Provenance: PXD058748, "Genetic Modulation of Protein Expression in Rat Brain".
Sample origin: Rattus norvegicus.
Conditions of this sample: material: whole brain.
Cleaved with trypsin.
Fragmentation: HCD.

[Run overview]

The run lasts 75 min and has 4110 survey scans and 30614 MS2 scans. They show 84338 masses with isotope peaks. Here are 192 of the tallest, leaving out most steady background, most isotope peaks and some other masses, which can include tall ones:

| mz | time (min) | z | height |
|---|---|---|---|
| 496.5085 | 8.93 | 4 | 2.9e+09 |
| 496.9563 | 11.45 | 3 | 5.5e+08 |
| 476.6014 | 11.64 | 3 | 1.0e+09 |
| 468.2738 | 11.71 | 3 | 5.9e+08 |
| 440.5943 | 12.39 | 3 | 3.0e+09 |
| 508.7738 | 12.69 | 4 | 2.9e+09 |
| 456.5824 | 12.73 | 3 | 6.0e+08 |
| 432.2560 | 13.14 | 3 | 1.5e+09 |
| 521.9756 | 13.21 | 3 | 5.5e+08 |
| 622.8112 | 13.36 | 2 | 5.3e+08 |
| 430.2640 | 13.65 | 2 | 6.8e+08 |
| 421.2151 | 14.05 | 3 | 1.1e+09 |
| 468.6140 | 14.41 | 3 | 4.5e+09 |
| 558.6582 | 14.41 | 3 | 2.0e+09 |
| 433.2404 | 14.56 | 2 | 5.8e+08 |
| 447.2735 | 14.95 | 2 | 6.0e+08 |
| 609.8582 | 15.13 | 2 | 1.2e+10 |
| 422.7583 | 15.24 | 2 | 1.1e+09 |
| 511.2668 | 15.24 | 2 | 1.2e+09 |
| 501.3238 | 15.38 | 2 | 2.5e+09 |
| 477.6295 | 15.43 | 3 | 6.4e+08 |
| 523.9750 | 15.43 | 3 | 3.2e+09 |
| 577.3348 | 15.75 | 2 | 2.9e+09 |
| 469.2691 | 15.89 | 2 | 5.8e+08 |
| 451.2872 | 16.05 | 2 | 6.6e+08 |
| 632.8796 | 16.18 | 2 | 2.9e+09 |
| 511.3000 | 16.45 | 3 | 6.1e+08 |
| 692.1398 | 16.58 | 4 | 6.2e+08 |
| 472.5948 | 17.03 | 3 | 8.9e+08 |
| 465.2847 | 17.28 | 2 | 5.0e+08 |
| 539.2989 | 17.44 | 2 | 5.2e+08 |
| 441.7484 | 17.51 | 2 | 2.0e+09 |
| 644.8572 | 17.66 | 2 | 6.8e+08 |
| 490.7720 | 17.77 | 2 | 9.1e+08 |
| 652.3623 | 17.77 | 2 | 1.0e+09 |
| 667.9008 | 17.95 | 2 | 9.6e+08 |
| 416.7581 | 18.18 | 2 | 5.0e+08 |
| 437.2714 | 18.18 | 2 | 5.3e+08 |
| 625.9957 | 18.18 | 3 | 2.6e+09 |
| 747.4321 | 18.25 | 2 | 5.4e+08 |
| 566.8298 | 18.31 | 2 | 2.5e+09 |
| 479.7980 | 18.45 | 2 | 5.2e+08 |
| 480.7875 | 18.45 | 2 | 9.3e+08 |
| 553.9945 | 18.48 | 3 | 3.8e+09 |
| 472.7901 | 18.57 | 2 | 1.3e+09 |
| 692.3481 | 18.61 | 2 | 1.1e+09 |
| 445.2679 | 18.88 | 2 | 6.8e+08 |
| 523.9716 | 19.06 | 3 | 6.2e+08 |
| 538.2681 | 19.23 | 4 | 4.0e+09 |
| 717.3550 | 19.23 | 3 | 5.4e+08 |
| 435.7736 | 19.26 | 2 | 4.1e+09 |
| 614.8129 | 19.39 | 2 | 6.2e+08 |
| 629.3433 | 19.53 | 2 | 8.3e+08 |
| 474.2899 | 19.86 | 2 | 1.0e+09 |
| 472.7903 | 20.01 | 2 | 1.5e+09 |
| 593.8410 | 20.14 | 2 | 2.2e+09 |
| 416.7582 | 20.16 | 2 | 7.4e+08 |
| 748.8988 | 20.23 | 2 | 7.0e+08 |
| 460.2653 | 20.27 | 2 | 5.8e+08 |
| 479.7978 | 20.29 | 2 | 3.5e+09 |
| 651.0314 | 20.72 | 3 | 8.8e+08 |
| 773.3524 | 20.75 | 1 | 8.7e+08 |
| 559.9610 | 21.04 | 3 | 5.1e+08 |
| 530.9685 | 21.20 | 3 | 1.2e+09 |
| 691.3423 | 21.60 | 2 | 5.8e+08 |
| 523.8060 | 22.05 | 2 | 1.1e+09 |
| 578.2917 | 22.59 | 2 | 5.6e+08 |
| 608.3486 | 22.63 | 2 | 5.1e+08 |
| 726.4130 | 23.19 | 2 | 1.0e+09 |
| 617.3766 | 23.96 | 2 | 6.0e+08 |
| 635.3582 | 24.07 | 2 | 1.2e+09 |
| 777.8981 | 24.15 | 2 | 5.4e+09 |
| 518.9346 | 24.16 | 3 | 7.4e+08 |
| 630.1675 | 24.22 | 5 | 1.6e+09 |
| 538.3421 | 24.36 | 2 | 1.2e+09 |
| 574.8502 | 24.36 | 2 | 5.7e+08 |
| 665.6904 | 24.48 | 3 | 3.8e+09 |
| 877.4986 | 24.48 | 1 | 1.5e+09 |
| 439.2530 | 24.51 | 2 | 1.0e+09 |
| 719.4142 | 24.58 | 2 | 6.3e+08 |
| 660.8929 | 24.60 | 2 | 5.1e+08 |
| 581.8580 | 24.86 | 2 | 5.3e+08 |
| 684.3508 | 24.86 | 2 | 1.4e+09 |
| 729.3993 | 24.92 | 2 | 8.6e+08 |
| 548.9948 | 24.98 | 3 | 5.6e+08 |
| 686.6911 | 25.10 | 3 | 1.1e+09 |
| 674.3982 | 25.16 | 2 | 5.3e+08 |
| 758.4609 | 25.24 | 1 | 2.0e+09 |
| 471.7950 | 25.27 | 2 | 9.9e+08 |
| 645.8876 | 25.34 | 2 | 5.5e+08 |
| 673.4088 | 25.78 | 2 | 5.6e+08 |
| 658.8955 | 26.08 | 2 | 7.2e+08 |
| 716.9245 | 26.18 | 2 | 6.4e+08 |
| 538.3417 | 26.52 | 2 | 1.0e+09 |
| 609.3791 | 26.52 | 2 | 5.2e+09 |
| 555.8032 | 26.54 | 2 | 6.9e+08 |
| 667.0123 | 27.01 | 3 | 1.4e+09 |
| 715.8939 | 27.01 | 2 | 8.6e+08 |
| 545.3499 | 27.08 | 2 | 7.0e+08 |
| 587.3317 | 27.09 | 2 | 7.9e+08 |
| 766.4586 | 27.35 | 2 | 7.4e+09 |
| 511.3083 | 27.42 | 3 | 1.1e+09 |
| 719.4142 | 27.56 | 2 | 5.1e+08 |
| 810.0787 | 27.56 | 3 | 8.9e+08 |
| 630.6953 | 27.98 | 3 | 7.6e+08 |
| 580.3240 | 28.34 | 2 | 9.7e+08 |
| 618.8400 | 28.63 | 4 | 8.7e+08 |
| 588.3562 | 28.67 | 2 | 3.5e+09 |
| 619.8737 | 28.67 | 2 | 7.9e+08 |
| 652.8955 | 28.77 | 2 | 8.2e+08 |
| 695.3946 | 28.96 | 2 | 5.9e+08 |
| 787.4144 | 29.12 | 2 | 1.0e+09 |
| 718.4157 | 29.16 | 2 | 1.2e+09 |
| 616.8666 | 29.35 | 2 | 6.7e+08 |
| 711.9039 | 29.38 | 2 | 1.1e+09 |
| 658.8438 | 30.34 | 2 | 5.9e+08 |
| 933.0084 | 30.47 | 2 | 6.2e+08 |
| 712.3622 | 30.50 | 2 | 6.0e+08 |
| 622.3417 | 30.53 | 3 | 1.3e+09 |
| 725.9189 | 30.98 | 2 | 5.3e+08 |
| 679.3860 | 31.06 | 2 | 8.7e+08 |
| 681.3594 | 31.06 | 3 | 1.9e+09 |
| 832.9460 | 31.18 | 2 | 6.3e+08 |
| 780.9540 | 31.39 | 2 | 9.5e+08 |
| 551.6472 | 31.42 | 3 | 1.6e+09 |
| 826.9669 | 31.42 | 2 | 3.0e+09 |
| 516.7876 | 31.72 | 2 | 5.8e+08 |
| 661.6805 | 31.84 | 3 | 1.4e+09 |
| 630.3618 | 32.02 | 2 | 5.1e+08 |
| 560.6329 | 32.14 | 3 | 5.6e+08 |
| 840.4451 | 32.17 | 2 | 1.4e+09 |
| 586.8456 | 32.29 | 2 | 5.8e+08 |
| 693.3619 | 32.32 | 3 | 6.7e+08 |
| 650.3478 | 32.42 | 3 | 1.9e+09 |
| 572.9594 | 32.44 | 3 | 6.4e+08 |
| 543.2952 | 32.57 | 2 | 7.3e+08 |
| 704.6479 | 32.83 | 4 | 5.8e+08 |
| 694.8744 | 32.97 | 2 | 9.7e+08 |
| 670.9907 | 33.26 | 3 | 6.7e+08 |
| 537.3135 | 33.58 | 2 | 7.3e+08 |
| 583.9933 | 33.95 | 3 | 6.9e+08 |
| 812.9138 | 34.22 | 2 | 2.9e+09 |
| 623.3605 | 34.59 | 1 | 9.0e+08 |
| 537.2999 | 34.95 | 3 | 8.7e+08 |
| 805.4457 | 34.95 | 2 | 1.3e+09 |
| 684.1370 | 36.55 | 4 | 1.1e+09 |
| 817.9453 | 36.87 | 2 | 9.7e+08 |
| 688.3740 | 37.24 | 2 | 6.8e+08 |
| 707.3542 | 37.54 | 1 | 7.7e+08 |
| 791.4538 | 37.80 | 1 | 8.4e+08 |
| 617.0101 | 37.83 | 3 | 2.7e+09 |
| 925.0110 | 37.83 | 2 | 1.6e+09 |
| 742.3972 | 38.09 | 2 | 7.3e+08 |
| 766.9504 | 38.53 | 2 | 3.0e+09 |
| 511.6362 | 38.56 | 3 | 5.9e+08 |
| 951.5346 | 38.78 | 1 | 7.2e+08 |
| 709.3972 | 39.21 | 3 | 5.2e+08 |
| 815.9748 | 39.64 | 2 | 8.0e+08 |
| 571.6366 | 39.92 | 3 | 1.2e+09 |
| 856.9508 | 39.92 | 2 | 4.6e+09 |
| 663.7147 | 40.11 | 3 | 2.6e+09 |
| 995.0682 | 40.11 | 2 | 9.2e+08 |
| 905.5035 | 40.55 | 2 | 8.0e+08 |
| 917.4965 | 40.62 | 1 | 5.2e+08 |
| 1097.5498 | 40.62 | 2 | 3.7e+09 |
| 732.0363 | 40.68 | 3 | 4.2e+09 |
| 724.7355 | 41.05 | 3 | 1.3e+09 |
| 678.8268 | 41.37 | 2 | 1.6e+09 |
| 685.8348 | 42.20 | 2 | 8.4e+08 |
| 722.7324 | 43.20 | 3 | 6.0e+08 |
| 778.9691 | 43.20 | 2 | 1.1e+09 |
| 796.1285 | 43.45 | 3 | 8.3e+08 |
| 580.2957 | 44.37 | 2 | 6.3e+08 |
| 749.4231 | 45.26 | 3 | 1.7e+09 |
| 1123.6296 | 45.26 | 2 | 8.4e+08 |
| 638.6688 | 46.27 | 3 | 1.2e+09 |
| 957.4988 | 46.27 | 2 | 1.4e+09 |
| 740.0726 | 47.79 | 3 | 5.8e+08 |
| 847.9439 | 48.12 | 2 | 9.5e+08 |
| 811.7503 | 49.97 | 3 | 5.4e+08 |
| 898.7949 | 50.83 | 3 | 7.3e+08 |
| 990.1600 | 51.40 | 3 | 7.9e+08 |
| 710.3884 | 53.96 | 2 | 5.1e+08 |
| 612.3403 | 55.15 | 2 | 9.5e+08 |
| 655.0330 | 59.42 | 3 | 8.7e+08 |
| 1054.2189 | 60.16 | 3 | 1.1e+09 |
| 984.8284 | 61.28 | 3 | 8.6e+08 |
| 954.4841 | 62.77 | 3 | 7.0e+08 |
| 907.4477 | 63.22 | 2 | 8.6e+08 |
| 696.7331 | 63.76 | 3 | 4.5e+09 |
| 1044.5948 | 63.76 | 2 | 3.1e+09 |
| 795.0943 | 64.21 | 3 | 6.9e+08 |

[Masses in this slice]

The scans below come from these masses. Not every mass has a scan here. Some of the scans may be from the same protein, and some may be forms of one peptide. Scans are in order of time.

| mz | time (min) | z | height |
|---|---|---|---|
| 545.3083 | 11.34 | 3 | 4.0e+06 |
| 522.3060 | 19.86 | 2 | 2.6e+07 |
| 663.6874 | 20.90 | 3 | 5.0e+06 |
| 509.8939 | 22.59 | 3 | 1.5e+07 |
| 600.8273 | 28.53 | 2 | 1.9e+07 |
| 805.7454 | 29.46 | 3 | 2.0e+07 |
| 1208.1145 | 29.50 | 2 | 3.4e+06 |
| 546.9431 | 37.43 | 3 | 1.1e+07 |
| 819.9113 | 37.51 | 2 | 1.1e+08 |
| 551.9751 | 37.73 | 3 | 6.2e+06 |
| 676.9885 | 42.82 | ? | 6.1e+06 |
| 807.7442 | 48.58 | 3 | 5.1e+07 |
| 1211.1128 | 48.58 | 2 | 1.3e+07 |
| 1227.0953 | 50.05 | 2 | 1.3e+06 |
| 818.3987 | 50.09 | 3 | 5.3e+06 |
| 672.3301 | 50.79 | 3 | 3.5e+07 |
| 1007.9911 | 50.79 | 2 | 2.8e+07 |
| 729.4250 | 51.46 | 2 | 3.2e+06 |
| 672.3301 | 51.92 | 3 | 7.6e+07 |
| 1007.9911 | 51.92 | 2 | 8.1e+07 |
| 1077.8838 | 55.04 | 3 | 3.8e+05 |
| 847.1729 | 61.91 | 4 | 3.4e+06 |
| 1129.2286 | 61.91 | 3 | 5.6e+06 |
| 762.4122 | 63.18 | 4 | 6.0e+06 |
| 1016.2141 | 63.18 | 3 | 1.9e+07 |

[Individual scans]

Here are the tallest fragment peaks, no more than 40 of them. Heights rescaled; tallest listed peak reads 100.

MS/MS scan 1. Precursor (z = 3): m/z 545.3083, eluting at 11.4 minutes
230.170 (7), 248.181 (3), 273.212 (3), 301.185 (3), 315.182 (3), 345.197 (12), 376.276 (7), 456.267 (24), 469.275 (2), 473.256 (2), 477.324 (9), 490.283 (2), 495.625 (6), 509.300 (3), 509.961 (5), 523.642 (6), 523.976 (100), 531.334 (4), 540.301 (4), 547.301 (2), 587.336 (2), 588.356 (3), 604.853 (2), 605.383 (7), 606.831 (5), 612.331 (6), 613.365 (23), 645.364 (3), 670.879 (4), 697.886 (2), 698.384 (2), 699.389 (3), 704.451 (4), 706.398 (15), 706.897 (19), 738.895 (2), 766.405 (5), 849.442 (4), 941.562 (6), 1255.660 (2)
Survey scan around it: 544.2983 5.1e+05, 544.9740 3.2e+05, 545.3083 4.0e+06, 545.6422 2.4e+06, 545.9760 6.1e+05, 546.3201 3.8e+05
Fragment annotation: 376.276 is y1 +K(+229.16); 477.324 is y2 +T; 605.383 is y3 +Q; 704.451 is y4 +V; 645.364 is y9++; 345.197 is b1 +(+229.16)-D; 473.256 is b2 +Q; 315.182 is b3++ +R; 588.356 is y3-NH3; 941.562 is y7-CH4SO; 613.365 is y9-CH4SO++; 612.331 is b3-NH3; 766.405 is b5-NH3; 523.976 is precursor-CH4SO+++; 230.170 is cleaved tag
Ranking: {"(+229.16)-DQRPGM(+15.99)VQTK(+229.16)": "near certain, 99%"}

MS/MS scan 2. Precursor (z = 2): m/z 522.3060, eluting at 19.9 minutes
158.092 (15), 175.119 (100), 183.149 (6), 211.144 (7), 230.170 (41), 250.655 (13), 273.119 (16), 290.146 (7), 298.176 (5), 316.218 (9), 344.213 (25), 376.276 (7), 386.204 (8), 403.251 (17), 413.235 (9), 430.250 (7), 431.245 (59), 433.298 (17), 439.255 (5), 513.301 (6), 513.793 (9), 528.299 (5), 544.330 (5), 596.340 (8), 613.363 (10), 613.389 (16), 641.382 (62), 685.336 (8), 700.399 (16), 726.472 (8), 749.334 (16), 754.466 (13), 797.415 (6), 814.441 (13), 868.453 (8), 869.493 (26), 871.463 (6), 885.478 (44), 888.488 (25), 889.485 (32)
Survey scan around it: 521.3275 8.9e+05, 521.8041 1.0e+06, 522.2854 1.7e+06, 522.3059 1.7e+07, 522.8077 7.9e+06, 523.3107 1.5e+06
Fragment annotation: 175.119 is y1 +R; 290.146 is y2 +D; 613.363 is y5 +PLL; 700.399 is y6 +S; 344.213 is b1 +(+229.16)-N; 431.245 is b2 +S; 528.299 is b3 +P; 641.382 is b4 +L; 754.466 is b5 +L; 869.493 is b6 +D; 158.092 is y1-NH3; 273.119 is y2-NH3; 386.204 is y3-NH3; 596.340 is y5-NH3; 413.235 is b2-H2O; 316.218 is a1; 403.251 is a2; 613.389 is a4; 726.472 is a5; 513.301 is precursor-H2O++; 513.793 is precursor-NH3++; 183.149 is internal-PL-CO; 211.144 is internal-PL; 298.176 is internal-SPL; 439.255 is internal-PLLD; 230.170 is cleaved tag
Ranking: {"(+229.16)-NSPLLDR": "near certain, 99%"}

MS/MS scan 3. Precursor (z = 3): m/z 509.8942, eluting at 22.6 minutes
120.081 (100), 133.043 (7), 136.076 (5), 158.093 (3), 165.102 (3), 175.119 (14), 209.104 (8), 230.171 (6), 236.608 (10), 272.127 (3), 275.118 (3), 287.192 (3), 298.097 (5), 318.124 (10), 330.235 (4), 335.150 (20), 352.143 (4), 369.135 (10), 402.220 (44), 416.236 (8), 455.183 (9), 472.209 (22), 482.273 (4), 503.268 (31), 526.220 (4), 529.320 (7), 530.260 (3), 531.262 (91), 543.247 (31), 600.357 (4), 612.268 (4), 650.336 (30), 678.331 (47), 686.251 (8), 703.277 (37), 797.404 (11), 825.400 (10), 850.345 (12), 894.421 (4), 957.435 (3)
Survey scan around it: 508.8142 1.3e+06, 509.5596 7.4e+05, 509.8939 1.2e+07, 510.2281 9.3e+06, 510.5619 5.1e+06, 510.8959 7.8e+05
Fragment annotation: 175.119 is y1 +R; 335.150 is y2 +C(+57.02); 472.209 is y3 +H; 236.608 is y3++; 543.247 is y4 +A; 272.127 is y4++; 703.277 is y5 +C(+57.02); 352.143 is y5++; 850.345 is y6 +F; 287.192 is b1 +(+229.16)-G; 402.220 is b2 +D; 531.262 is b3 +E; 678.331 is b4 +F; 825.400 is b5 +F; 158.093 is y1-NH3; 318.124 is y2-NH3; 455.183 is y3-NH3; 526.220 is y4-NH3; 686.251 is y5-NH3; 503.268 is a3; 650.336 is a4; 797.404 is a5; 209.104 is internal-AH; 298.097 is internal-HC(+57.02); 369.135 is internal-C(+57.02)AH; 120.081 is imm(F); 133.043 is imm(C(cam)); 230.171 is cleaved tag
Ranking: {"(+229.16)-GDEFFC(+57.02)AHC(+57.02)R": "near certain, 99%"}

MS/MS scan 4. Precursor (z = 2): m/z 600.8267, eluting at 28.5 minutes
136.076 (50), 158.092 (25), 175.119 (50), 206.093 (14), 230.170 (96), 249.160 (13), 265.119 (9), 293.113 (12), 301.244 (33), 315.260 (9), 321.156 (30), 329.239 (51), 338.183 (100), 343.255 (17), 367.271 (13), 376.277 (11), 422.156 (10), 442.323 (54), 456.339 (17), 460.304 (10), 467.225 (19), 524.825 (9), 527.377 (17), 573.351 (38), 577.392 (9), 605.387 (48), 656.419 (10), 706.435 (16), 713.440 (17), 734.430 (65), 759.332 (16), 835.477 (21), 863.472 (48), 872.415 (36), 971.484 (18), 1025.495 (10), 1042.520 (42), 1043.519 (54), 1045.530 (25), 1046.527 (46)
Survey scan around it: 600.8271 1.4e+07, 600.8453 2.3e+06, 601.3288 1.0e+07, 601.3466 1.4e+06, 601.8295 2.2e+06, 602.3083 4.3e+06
Fragment annotation: 175.119 is y1 +R; 338.183 is y2 +Y; 467.225 is y3 +E; 759.332 is y5 +YE; 872.415 is y6 +L; 329.239 is b1 +(+229.16)-V; 442.323 is b2 +L; 605.387 is b3 +Y; 734.430 is b4 +E; 863.472 is b5 +E; 158.092 is y1-NH3; 321.156 is y2-NH3; 301.244 is a1; 577.392 is a3; 706.435 is a4; 835.477 is a5; 265.119 is internal-YE-CO; 293.113 is internal-YE; 422.156 is internal-YEE; 136.076 is imm(Y); 230.170 is cleaved tag
Ranking: {"(+229.16)-VLYEEYR": "near certain, 99%"}

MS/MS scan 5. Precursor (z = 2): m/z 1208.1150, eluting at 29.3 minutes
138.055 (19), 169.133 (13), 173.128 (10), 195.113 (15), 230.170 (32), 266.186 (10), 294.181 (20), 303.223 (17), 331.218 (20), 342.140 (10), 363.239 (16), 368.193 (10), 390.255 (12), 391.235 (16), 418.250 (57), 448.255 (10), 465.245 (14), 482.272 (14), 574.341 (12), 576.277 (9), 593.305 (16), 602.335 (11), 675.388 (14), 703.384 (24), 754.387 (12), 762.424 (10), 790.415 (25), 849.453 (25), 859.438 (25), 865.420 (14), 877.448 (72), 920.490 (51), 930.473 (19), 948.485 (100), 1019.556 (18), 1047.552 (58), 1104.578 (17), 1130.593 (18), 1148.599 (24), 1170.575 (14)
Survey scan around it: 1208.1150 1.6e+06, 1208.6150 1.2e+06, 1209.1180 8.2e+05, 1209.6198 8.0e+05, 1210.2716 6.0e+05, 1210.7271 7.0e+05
Fragment annotation: 1170.575 is y12; 331.218 is b1 +(+229.16)-T; 418.250 is b2 +S; 602.335 is b4 +PS; 703.384 is b5 +T; 790.415 is b6 +S; 877.448 is b7 +S; 948.485 is b8 +A; 1047.552 is b9 +V; 1148.599 is b10 +T; 859.438 is b7-H2O; 930.473 is b8-H2O; 1130.593 is b10-H2O; 303.223 is a1; 390.255 is a2; 574.341 is a4; 675.388 is a5; 762.424 is a6; 849.453 is a7; 920.490 is a8; 1019.556 is a9; 195.113 is internal-PP; 294.181 is internal-PPV; 368.193 is internal-PVGN; 391.235 is internal-PPPV; 448.255 is internal-PPPVG; 465.245 is internal-PPVGN; 593.305 is internal-PPVGNQ; 230.170 is cleaved tag
Ranking: {"(+229.16)-TSPSTSSAVTPPPVGNQSGQSIS": "very likely, 90%"}

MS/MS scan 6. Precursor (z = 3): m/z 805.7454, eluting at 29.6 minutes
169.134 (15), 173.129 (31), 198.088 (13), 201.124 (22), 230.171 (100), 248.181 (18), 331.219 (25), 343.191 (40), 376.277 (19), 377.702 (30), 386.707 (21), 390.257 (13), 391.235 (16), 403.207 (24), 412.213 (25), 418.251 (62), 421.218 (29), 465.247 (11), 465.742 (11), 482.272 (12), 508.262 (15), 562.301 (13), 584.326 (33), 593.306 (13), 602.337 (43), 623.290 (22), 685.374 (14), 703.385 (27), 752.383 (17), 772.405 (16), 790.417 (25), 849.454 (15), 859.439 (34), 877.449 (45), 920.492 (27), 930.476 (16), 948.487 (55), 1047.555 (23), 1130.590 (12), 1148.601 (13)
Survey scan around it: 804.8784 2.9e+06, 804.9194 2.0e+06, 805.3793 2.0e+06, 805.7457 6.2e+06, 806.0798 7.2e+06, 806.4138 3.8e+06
The same neutral mass as scan 5, at another charge and at about the same time. Recurring here: scan 5's b2, b4, b5, b6, b7, b8, b9 and b10.
Fragment annotation: 331.219 is b1 +(+229.16)-T; 418.251 is b2 +S; 602.337 is b4 +PS; 703.385 is b5 +T; 790.417 is b6 +S; 877.449 is b7 +S; 948.487 is b8 +A; 1047.555 is b9 +V; 1148.601 is b10 +T; 201.124 is y2-H2O; 584.326 is b4-H2O; 685.374 is b5-H2O; 772.405 is b6-H2O; 859.439 is b7-H2O; 930.476 is b8-H2O; 1130.590 is b10-H2O; 390.257 is a2; 849.454 is a7; 920.492 is a8; 391.235 is internal-PPPV; 465.247 is internal-PPVGN; 562.301 is internal-PPPVGN; 593.306 is internal-PPVGNQ; 230.171 is cleaved tag
Ranking: {"(+229.16)-TSPSTSSAVTPPPVGNQSGQSIS": "very likely, 90%"}

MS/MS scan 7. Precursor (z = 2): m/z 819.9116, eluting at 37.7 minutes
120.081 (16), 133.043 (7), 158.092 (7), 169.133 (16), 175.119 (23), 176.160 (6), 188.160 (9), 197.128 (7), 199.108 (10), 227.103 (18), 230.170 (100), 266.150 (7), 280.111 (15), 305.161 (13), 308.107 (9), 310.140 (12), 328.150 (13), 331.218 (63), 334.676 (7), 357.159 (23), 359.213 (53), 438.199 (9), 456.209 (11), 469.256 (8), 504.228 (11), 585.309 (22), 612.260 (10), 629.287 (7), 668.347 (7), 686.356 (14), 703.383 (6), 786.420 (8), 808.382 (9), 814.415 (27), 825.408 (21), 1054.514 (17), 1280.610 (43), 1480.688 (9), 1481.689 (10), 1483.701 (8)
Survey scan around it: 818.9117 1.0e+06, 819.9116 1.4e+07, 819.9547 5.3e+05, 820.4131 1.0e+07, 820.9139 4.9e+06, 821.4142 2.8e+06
Fragment annotation: 175.119 is y1 +R; 469.256 is y3 +FF; 629.287 is y4 +C(+57.02); 825.408 is y6 +PV; 1054.514 is y8 +TQ; 1280.610 is y10 +PE; 359.213 is b1 +(+229.16)-E; 585.309 is b3 +PE; 686.356 is b4 +T; 814.415 is b5 +Q; 158.092 is y1-NH3; 305.161 is y2-NH3; 612.260 is y4-NH3; 808.382 is y6-NH3; 668.347 is b4-H2O; 331.218 is a1; 786.420 is a5; 169.133 is internal-PV-CO; 197.128 is internal-PV; 199.108 is internal-PE-CO; 227.103 is internal-PE; 280.111 is internal-C(+57.02)F-CO; 308.107 is internal-C(+57.02)F; 310.140 is internal-PET-H2O; 328.150 is internal-PET; 357.159 is internal-PVC(+57.02); 456.209 is internal-PETQ; 504.228 is internal-PVC(+57.02)F; 120.081 is imm(F); 133.043 is imm(C(cam)); 230.170 is cleaved tag
Ranking: {"(+229.16)-EPETQPVC(+57.02)FFR": "near certain, 99%"}

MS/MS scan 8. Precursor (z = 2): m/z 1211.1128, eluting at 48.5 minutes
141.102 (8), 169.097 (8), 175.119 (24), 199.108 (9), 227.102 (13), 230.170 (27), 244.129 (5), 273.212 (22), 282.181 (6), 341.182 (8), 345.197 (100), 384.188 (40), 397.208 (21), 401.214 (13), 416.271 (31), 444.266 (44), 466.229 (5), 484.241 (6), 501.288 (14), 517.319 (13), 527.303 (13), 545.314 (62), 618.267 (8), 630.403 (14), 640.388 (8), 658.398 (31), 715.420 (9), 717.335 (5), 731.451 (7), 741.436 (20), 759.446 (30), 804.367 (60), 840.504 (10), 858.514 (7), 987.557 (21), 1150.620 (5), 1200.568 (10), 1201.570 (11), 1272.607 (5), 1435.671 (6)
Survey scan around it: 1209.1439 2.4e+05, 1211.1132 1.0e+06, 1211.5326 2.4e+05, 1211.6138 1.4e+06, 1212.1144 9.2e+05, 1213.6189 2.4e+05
Fragment annotation: 175.119 is y1 +R; 401.214 is y3 +PE; 618.267 is y5 +GC(+57.02); 717.335 is y6 +V; 804.367 is y7 +S; 1200.568 is y11; 345.197 is b1 +(+229.16)-D; 444.266 is b2 +V; 545.314 is b3 +T; 658.398 is b4 +L; 759.446 is b5 +T; 858.514 is b6 +V; 987.557 is b7 +E; 1150.620 is b8 +Y; 384.188 is y3-NH3; 527.303 is b3-H2O; 640.388 is b4-H2O; 741.436 is b5-H2O; 840.504 is b6-H2O; 416.271 is a2; 517.319 is a3; 630.403 is a4; 731.451 is a5; 141.102 is internal-AP-CO; 169.097 is internal-AP; 199.108 is internal-PE-CO; 227.102 is internal-PE; 244.129 is internal-SVG; 282.181 is internal-PAL; 397.208 is internal-PALD; 484.241 is internal-PALDS; 230.170 is cleaved tag; 1201.570 is y11 isotope
Ranking: {"(+229.16)-DVTLTVEYAPALDSVGC(+57.02)PER": "near certain, 99%"}

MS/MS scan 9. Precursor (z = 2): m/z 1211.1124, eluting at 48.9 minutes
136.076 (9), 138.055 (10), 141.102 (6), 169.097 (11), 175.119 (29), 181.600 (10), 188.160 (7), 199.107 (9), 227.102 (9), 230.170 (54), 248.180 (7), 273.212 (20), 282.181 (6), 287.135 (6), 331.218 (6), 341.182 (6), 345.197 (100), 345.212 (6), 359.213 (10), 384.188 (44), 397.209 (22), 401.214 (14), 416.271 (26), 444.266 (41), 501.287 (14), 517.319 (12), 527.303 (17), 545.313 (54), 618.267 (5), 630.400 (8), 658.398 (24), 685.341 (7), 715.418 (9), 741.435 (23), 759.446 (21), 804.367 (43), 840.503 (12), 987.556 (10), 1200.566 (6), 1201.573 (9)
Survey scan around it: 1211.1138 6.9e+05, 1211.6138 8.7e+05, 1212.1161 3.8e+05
The same precursor as scan 8 and at about the same time. The peaks in common include scan 8's b4, b5, b7, y1, y3, y5, y7 and y11.
Fragment annotation: 175.119 is y1 +R; 401.214 is y3 +PE; 618.267 is y5 +GC(+57.02); 804.367 is y7 +SV; 1200.566 is y11; 345.197 is b1 +(+229.16)-D; 444.266 is b2 +V; 545.313 is b3 +T; 658.398 is b4 +L; 759.446 is b5 +T; 987.556 is b7 +VE; 287.135 is y2-NH3; 384.188 is y3-NH3; 527.303 is b3-H2O; 741.435 is b5-H2O; 840.503 is b6-H2O; 416.271 is a2; 517.319 is a3; 630.400 is a4; 141.102 is internal-AP-CO; 169.097 is internal-AP; 199.107 is internal-PE-CO; 227.102 is internal-PE; 282.181 is internal-PAL; 397.209 is internal-PALD; 136.076 is imm(Y); 230.170 is cleaved tag
Ranking: {"(+229.16)-DVTLTVEYAPALDSVGC(+57.02)PER": "near certain, 99%"}

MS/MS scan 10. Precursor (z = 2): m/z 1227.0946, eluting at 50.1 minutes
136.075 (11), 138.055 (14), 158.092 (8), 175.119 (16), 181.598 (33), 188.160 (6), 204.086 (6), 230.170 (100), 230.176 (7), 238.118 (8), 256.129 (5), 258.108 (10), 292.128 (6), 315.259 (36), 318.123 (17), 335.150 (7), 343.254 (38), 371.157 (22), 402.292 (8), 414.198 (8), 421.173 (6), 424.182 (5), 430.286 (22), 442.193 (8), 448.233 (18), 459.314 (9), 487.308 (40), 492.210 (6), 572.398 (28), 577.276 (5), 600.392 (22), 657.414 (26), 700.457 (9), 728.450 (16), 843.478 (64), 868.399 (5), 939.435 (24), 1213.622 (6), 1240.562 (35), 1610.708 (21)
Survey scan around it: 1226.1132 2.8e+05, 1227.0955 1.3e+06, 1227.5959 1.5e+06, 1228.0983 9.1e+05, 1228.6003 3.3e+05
Fragment annotation: 175.119 is y1 +R; 335.150 is y2 +C(+57.02); 448.233 is y3 +L; 577.276 is y4 +E; 868.399 is y6 +YQ; 939.435 is y7 +A; 1240.562 is y10 +ATE; 1610.708 is y14; 343.254 is b1 +(+229.16)-L; 430.286 is b2 +S; 487.308 is b3 +G; 600.392 is b4 +L; 657.414 is b5 +G; 728.450 is b6 +A; 843.478 is b7 +D; 1213.622 is b11; 158.092 is y1-NH3; 318.123 is y2-NH3; 315.259 is a1; 402.292 is a2; 459.314 is a3; 572.398 is a4; 700.457 is a6; 238.118 is internal-PSA-H2O; 256.129 is internal-PSA; 258.108 is internal-QE; 292.128 is internal-YQ; 371.157 is internal-ADPS; 421.173 is internal-YQE; 442.193 is internal-PSADA; 492.210 is internal-EAYQ; 136.075 is imm(Y); 230.170 is cleaved tag
Ranking: {"(+229.16)-LSGLGADPSADATEAYQELC(+57.02)R": "near certain, 99%"}

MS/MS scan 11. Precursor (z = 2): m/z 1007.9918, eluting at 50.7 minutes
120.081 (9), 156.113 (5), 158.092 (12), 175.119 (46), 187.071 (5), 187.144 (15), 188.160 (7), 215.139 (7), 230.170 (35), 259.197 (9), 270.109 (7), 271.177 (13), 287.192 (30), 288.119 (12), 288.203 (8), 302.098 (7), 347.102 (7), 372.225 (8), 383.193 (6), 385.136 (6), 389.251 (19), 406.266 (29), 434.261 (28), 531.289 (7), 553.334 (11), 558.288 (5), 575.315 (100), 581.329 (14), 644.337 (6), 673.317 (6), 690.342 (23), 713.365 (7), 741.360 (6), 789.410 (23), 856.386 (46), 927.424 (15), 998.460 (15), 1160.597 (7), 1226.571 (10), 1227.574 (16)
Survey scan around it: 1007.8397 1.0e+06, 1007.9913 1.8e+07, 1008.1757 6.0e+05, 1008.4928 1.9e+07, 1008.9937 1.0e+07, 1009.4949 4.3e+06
Fragment annotation: 175.119 is y1 +R; 288.203 is y2 +L; 389.251 is y3 +T; 575.315 is y5 +GE; 690.342 is y6 +D; 789.410 is y7 +V; 287.192 is b1 +(+229.16)-G; 434.261 is b2 +F; 581.329 is b3 +F; 741.360 is b4 +C(+57.02); 856.386 is b5 +D; 927.424 is b6 +A; 998.460 is b7 +A; 1226.571 is b9 +LD; 158.092 is y1-NH3; 271.177 is y2-NH3; 372.225 is y3-NH3; 558.288 is y5-NH3; 673.317 is y6-NH3; 259.197 is a1; 406.266 is a2; 553.334 is a3; 713.365 is a4; 187.071 is internal-DA; 187.144 is internal-TL-CO; 215.139 is internal-TL; 270.109 is internal-GET-H2O; 288.119 is internal-GET; 302.098 is internal-DGE; 347.102 is internal-C(+57.02)DA; 120.081 is imm(F); 230.170 is cleaved tag; 1227.574 is b9 isotope
Ranking: {"(+229.16)-GFFC(+57.02)DAALDVDGETLR": "near certain, 99%"}

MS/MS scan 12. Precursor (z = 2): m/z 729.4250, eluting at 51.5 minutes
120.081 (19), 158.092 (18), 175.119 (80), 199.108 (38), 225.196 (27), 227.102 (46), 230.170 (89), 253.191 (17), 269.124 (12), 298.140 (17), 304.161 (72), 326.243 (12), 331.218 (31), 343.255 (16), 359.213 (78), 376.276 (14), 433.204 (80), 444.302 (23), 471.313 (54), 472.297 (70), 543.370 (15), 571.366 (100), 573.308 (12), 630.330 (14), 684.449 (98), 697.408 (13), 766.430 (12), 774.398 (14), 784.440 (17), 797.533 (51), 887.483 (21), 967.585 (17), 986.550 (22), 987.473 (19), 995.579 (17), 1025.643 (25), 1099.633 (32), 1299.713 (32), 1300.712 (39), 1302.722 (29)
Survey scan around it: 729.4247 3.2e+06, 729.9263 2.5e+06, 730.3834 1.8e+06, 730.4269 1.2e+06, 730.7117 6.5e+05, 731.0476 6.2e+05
Fragment annotation: 175.119 is y1 +R; 304.161 is y2 +E; 433.204 is y3 +E; 774.398 is y6 +LLD; 887.483 is y7 +L; 986.550 is y8 +V; 1099.633 is y9 +L; 359.213 is b1 +(+229.16)-E; 472.297 is b2 +L; 571.366 is b3 +V; 684.449 is b4 +L; 797.533 is b5 +L; 1025.643 is b7 +LD; 158.092 is y1-NH3; 331.218 is a1; 444.302 is a2; 543.370 is a3; 326.243 is internal-LVL; 230.170 is cleaved tag
Ranking: {"(+229.16)-ELVLLLDEER": "near certain, 99%"}

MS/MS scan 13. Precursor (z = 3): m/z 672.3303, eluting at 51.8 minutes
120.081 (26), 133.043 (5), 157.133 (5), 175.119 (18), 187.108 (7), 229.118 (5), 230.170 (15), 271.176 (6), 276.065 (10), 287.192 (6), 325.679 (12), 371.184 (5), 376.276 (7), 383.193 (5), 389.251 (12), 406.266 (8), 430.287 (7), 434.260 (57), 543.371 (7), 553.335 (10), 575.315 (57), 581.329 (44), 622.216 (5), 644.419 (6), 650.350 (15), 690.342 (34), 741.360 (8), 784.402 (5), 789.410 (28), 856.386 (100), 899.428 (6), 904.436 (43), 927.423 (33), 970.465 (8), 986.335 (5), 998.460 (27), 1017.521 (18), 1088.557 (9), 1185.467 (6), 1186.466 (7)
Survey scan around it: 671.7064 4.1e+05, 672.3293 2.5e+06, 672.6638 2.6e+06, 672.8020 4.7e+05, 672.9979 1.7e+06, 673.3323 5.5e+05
Same neutral mass as scan 11, at another charge. Shared peaks include scan 11's b5, b6, b7, y1, y3, y5, y6 and y7.
Fragment annotation: 175.119 is y1 +R; 389.251 is y3 +TL; 575.315 is y5 +GE; 690.342 is y6 +D; 789.410 is y7 +V; 904.436 is y8 +D; 1017.521 is y9 +L; 1088.557 is y10 +A; 287.192 is b1 +(+229.16)-G; 434.260 is b2 +F; 581.329 is b3 +F; 741.360 is b4 +C(+57.02); 856.386 is b5 +D; 927.423 is b6 +A; 998.460 is b7 +A; 271.176 is y2-NH3; 406.266 is a2; 553.335 is a3; 899.428 is a6; 970.465 is a7; 229.118 is internal-LD; 276.065 is internal-C(+57.02)D; 120.081 is imm(F); 133.043 is imm(C(cam)); 230.170 is cleaved tag
Ranking: {"(+229.16)-GFFC(+57.02)DAALDVDGETLR": "near certain, 99%"}

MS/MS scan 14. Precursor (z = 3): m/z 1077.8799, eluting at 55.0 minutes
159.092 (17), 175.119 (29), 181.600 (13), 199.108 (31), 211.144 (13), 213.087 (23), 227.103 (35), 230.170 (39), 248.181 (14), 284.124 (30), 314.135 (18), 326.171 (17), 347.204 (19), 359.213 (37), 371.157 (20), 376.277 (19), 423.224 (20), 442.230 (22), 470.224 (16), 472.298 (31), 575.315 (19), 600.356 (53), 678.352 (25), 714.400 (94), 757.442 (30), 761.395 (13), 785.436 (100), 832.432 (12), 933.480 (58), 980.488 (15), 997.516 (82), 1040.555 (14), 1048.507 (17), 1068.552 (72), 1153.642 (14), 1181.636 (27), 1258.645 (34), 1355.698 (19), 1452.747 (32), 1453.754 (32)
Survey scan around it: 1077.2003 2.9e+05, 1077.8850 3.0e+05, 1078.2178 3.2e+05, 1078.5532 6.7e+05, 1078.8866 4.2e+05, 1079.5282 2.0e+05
Fragment annotation: 175.119 is y1 +R; 347.204 is y3 +AT; 575.315 is y5 +VE; 761.395 is y6 +W; 832.432 is y7 +A; 933.480 is y8 +T; 1048.507 is y9 +D; 1258.645 is y11 +PL; 1355.698 is y12 +P; 678.352 is y12++; 1452.747 is y13 +P; 359.213 is b1 +(+229.16)-E; 472.298 is b2 +L; 600.356 is b3 +Q; 714.400 is b4 +N; 785.436 is b5 +A; 997.516 is b7 +PD; 1068.552 is b8 +A; 1181.636 is b9 +I; 980.488 is b7-NH3; 757.442 is a5; 1040.555 is a8; 1153.642 is a9; 199.108 is internal-PE-CO; 211.144 is internal-IP; 213.087 is internal-PD; 227.103 is internal-PE; 284.124 is internal-APD; 314.135 is internal-PES; 326.171 is internal-VEP; 371.157 is internal-PESG; 423.224 is internal-VEPP; 470.224 is internal-PESGV; 159.092 is imm(W); 230.170 is cleaved tag; 1453.754 is y13 isotope
Ranking: {"(+229.16)-ELQNAPDAIPESGVEPPPLDTAWVEATR": "near certain, 99%"}

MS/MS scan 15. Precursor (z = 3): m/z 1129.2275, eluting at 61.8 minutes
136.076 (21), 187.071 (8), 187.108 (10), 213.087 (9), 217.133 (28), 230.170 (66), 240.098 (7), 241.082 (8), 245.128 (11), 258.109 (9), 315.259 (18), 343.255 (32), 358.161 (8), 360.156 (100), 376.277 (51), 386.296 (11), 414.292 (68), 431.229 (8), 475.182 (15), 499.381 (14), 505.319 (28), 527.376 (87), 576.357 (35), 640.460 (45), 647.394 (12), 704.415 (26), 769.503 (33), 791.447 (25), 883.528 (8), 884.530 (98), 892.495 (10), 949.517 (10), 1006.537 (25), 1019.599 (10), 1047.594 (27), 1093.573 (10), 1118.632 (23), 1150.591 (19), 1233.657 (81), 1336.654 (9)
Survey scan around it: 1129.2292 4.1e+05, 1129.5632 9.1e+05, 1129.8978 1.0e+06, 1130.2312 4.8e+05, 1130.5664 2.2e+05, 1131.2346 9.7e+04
Fragment annotation: 376.277 is y1 +K(+229.16); 505.319 is y2 +E; 576.357 is y3 +A; 647.394 is y4 +A; 704.415 is y5 +G; 791.447 is y6 +S; 892.495 is y7 +T; 949.517 is y8 +G; 1006.537 is y9 +G; 1093.573 is y10 +S; 1150.591 is y11 +G; 1336.654 is y13 +GE; 343.255 is b1 +(+229.16)-L; 414.292 is b2 +A; 527.376 is b3 +I; 640.460 is b4 +L; 769.503 is b5 +E; 884.530 is b6 +D; 1047.594 is b7 +Y; 1118.632 is b8 +A; 1233.657 is b9 +D; 315.259 is a1; 386.296 is a2; 499.381 is a3; 1019.599 is a7; 187.071 is internal-AD; 213.087 is internal-DP; 217.133 is internal-PF-CO; 240.098 is internal-QE-H2O; 245.128 is internal-PF; 258.109 is internal-QE; 358.161 is internal-LED; 360.156 is internal-DPF; 475.182 is internal-DPFD; 136.076 is imm(Y); 230.170 is cleaved tag
Ranking: {"(+229.16)-LAILEDYADPFDVQETGEGSGGTSGAAEK(+229.16)": "near certain, 99%"}

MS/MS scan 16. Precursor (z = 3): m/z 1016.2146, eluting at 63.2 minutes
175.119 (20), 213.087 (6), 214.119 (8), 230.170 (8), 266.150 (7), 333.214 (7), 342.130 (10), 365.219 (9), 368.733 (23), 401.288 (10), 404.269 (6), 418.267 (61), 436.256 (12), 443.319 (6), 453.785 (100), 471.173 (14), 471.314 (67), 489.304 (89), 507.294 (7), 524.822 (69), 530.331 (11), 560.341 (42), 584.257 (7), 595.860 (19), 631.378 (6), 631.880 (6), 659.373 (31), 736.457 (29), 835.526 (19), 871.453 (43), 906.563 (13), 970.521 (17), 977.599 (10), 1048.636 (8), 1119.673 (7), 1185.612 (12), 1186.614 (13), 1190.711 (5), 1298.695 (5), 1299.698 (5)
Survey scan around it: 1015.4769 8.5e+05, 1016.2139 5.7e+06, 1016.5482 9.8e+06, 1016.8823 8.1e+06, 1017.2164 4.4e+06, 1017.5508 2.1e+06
Fragment annotation: 175.119 is y1 +R; 401.288 is y3 +LL; 530.331 is y4 +E; 659.373 is y5 +E; 871.453 is y7 +PD; 970.521 is y8 +V; 1185.612 is y10 +SQ; 1298.695 is y11 +L; 471.314 is b2 +(+42.01)-AK(+229.16); 333.214 is b4++ +PP; 736.457 is b5 +A; 368.733 is b5++; 835.526 is b6 +V; 418.267 is b6++; 906.563 is b7 +A; 453.785 is b7++; 977.599 is b8 +A; 489.304 is b8++; 1048.636 is b9 +A; 524.822 is b9++; 1119.673 is b10 +A; 560.341 is b10++; 1190.711 is b11 +A; 595.860 is b11++; 631.378 is b12++ +A; 443.319 is a2; 213.087 is internal-PD; 214.119 is internal-AAA; 266.150 is internal-PPA; 342.130 is internal-PDE; 365.219 is internal-PPAV; 436.256 is internal-PPAVA; 471.173 is internal-PDEE; 507.294 is internal-PPAVAA; 584.257 is internal-PDEEL; 230.170 is cleaved tag; 631.880 is b12++ isotope; 1186.614 is y10 isotope; 1299.698 is y11 isotope
Ranking: {"(+42.01)-AK(+229.16)PPAVAAAAAAAASEELSQVPDEELLR": "near certain, 99%"}

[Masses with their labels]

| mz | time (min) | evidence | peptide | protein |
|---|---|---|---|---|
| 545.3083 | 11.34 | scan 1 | (+229.16)-DQRPGM(+15.99)VQTK(+229.16) | Ptprn2 |
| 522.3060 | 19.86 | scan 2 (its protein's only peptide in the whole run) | (+229.16)-NSPLLDR | Mark2 (rests on one peptide) |
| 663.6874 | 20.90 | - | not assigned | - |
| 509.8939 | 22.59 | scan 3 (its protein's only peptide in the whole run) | (+229.16)-GDEFFC(+57.02)AHC(+57.02)R | Hscb (rests on one peptide) |
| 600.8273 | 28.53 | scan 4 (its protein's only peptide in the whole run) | (+229.16)-VLYEEYR | Slc13a5 (rests on one peptide) |
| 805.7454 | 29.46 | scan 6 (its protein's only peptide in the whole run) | (+229.16)-TSPSTSSAVTPPPVGNQSGQSIS | Atp2b4 (rests on one peptide) |
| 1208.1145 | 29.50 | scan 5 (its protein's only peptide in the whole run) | (+229.16)-TSPSTSSAVTPPPVGNQSGQSIS | Atp2b4 (rests on one peptide) |
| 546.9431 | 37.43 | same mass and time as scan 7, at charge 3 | (+229.16)-EPETQPVC(+57.02)FFR | Icam5 |
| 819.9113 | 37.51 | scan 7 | (+229.16)-EPETQPVC(+57.02)FFR | Icam5 |
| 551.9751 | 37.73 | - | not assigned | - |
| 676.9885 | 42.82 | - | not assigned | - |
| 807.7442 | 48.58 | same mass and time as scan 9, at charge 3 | (+229.16)-DVTLTVEYAPALDSVGC(+57.02)PER | Icam5 |
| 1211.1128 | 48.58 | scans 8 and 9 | (+229.16)-DVTLTVEYAPALDSVGC(+57.02)PER | Icam5 |
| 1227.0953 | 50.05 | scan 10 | (+229.16)-LSGLGADPSADATEAYQELC(+57.02)R | Ptprn2 |
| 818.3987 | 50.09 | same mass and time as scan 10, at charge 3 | (+229.16)-LSGLGADPSADATEAYQELC(+57.02)R | Ptprn2 |
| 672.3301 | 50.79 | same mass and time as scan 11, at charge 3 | (+229.16)-GFFC(+57.02)DAALDVDGETLR | Icam5 |
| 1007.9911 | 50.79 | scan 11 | (+229.16)-GFFC(+57.02)DAALDVDGETLR | Icam5 |
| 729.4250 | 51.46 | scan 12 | (+229.16)-ELVLLLDEER | Ccdc85c |
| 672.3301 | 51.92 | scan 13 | (+229.16)-GFFC(+57.02)DAALDVDGETLR | Icam5 |
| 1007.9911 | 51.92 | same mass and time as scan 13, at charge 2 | (+229.16)-GFFC(+57.02)DAALDVDGETLR | Icam5 |
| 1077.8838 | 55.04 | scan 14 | (+229.16)-ELQNAPDAIPESGVEPPPLDTAWVEATR | Gps1 |
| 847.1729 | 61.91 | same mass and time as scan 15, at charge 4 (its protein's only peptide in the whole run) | (+229.16)-LAILEDYADPFDVQETGEGSGGTSGAAEK(+229.16) | Shf (rests on one peptide) |
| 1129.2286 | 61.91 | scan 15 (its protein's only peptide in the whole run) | (+229.16)-LAILEDYADPFDVQETGEGSGGTSGAAEK(+229.16) | Shf (rests on one peptide) |
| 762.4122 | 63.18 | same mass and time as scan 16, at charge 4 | (+42.01)-AK(+229.16)PPAVAAAAAAAASEELSQVPDEELLR | Ccdc85c |
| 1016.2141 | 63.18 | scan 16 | (+42.01)-AK(+229.16)PPAVAAAAAAAASEELSQVPDEELLR | Ccdc85c |

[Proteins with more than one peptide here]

- Scans 1 and 10: 2 peptides of Receptor-type tyrosine-protein phosphatase N2 (Ptprn2, Q63475). These scans cover residues 640-660 and 972-981 of its 1004 residues.
- Scans 7, 8, 9, 11 and 13: 3 peptides of Intercellular adhesion molecule 5 (Icam5, D4A435). These scans cover residues 92-102, 380-395 and 482-501 of its 917 residues.
- Scans 12 and 16: 2 peptides of Coiled-coil domain containing 85C (Ccdc85c, A0A8I5YBH3). These scans cover residues 2-29 and 150-159 of its 433 residues.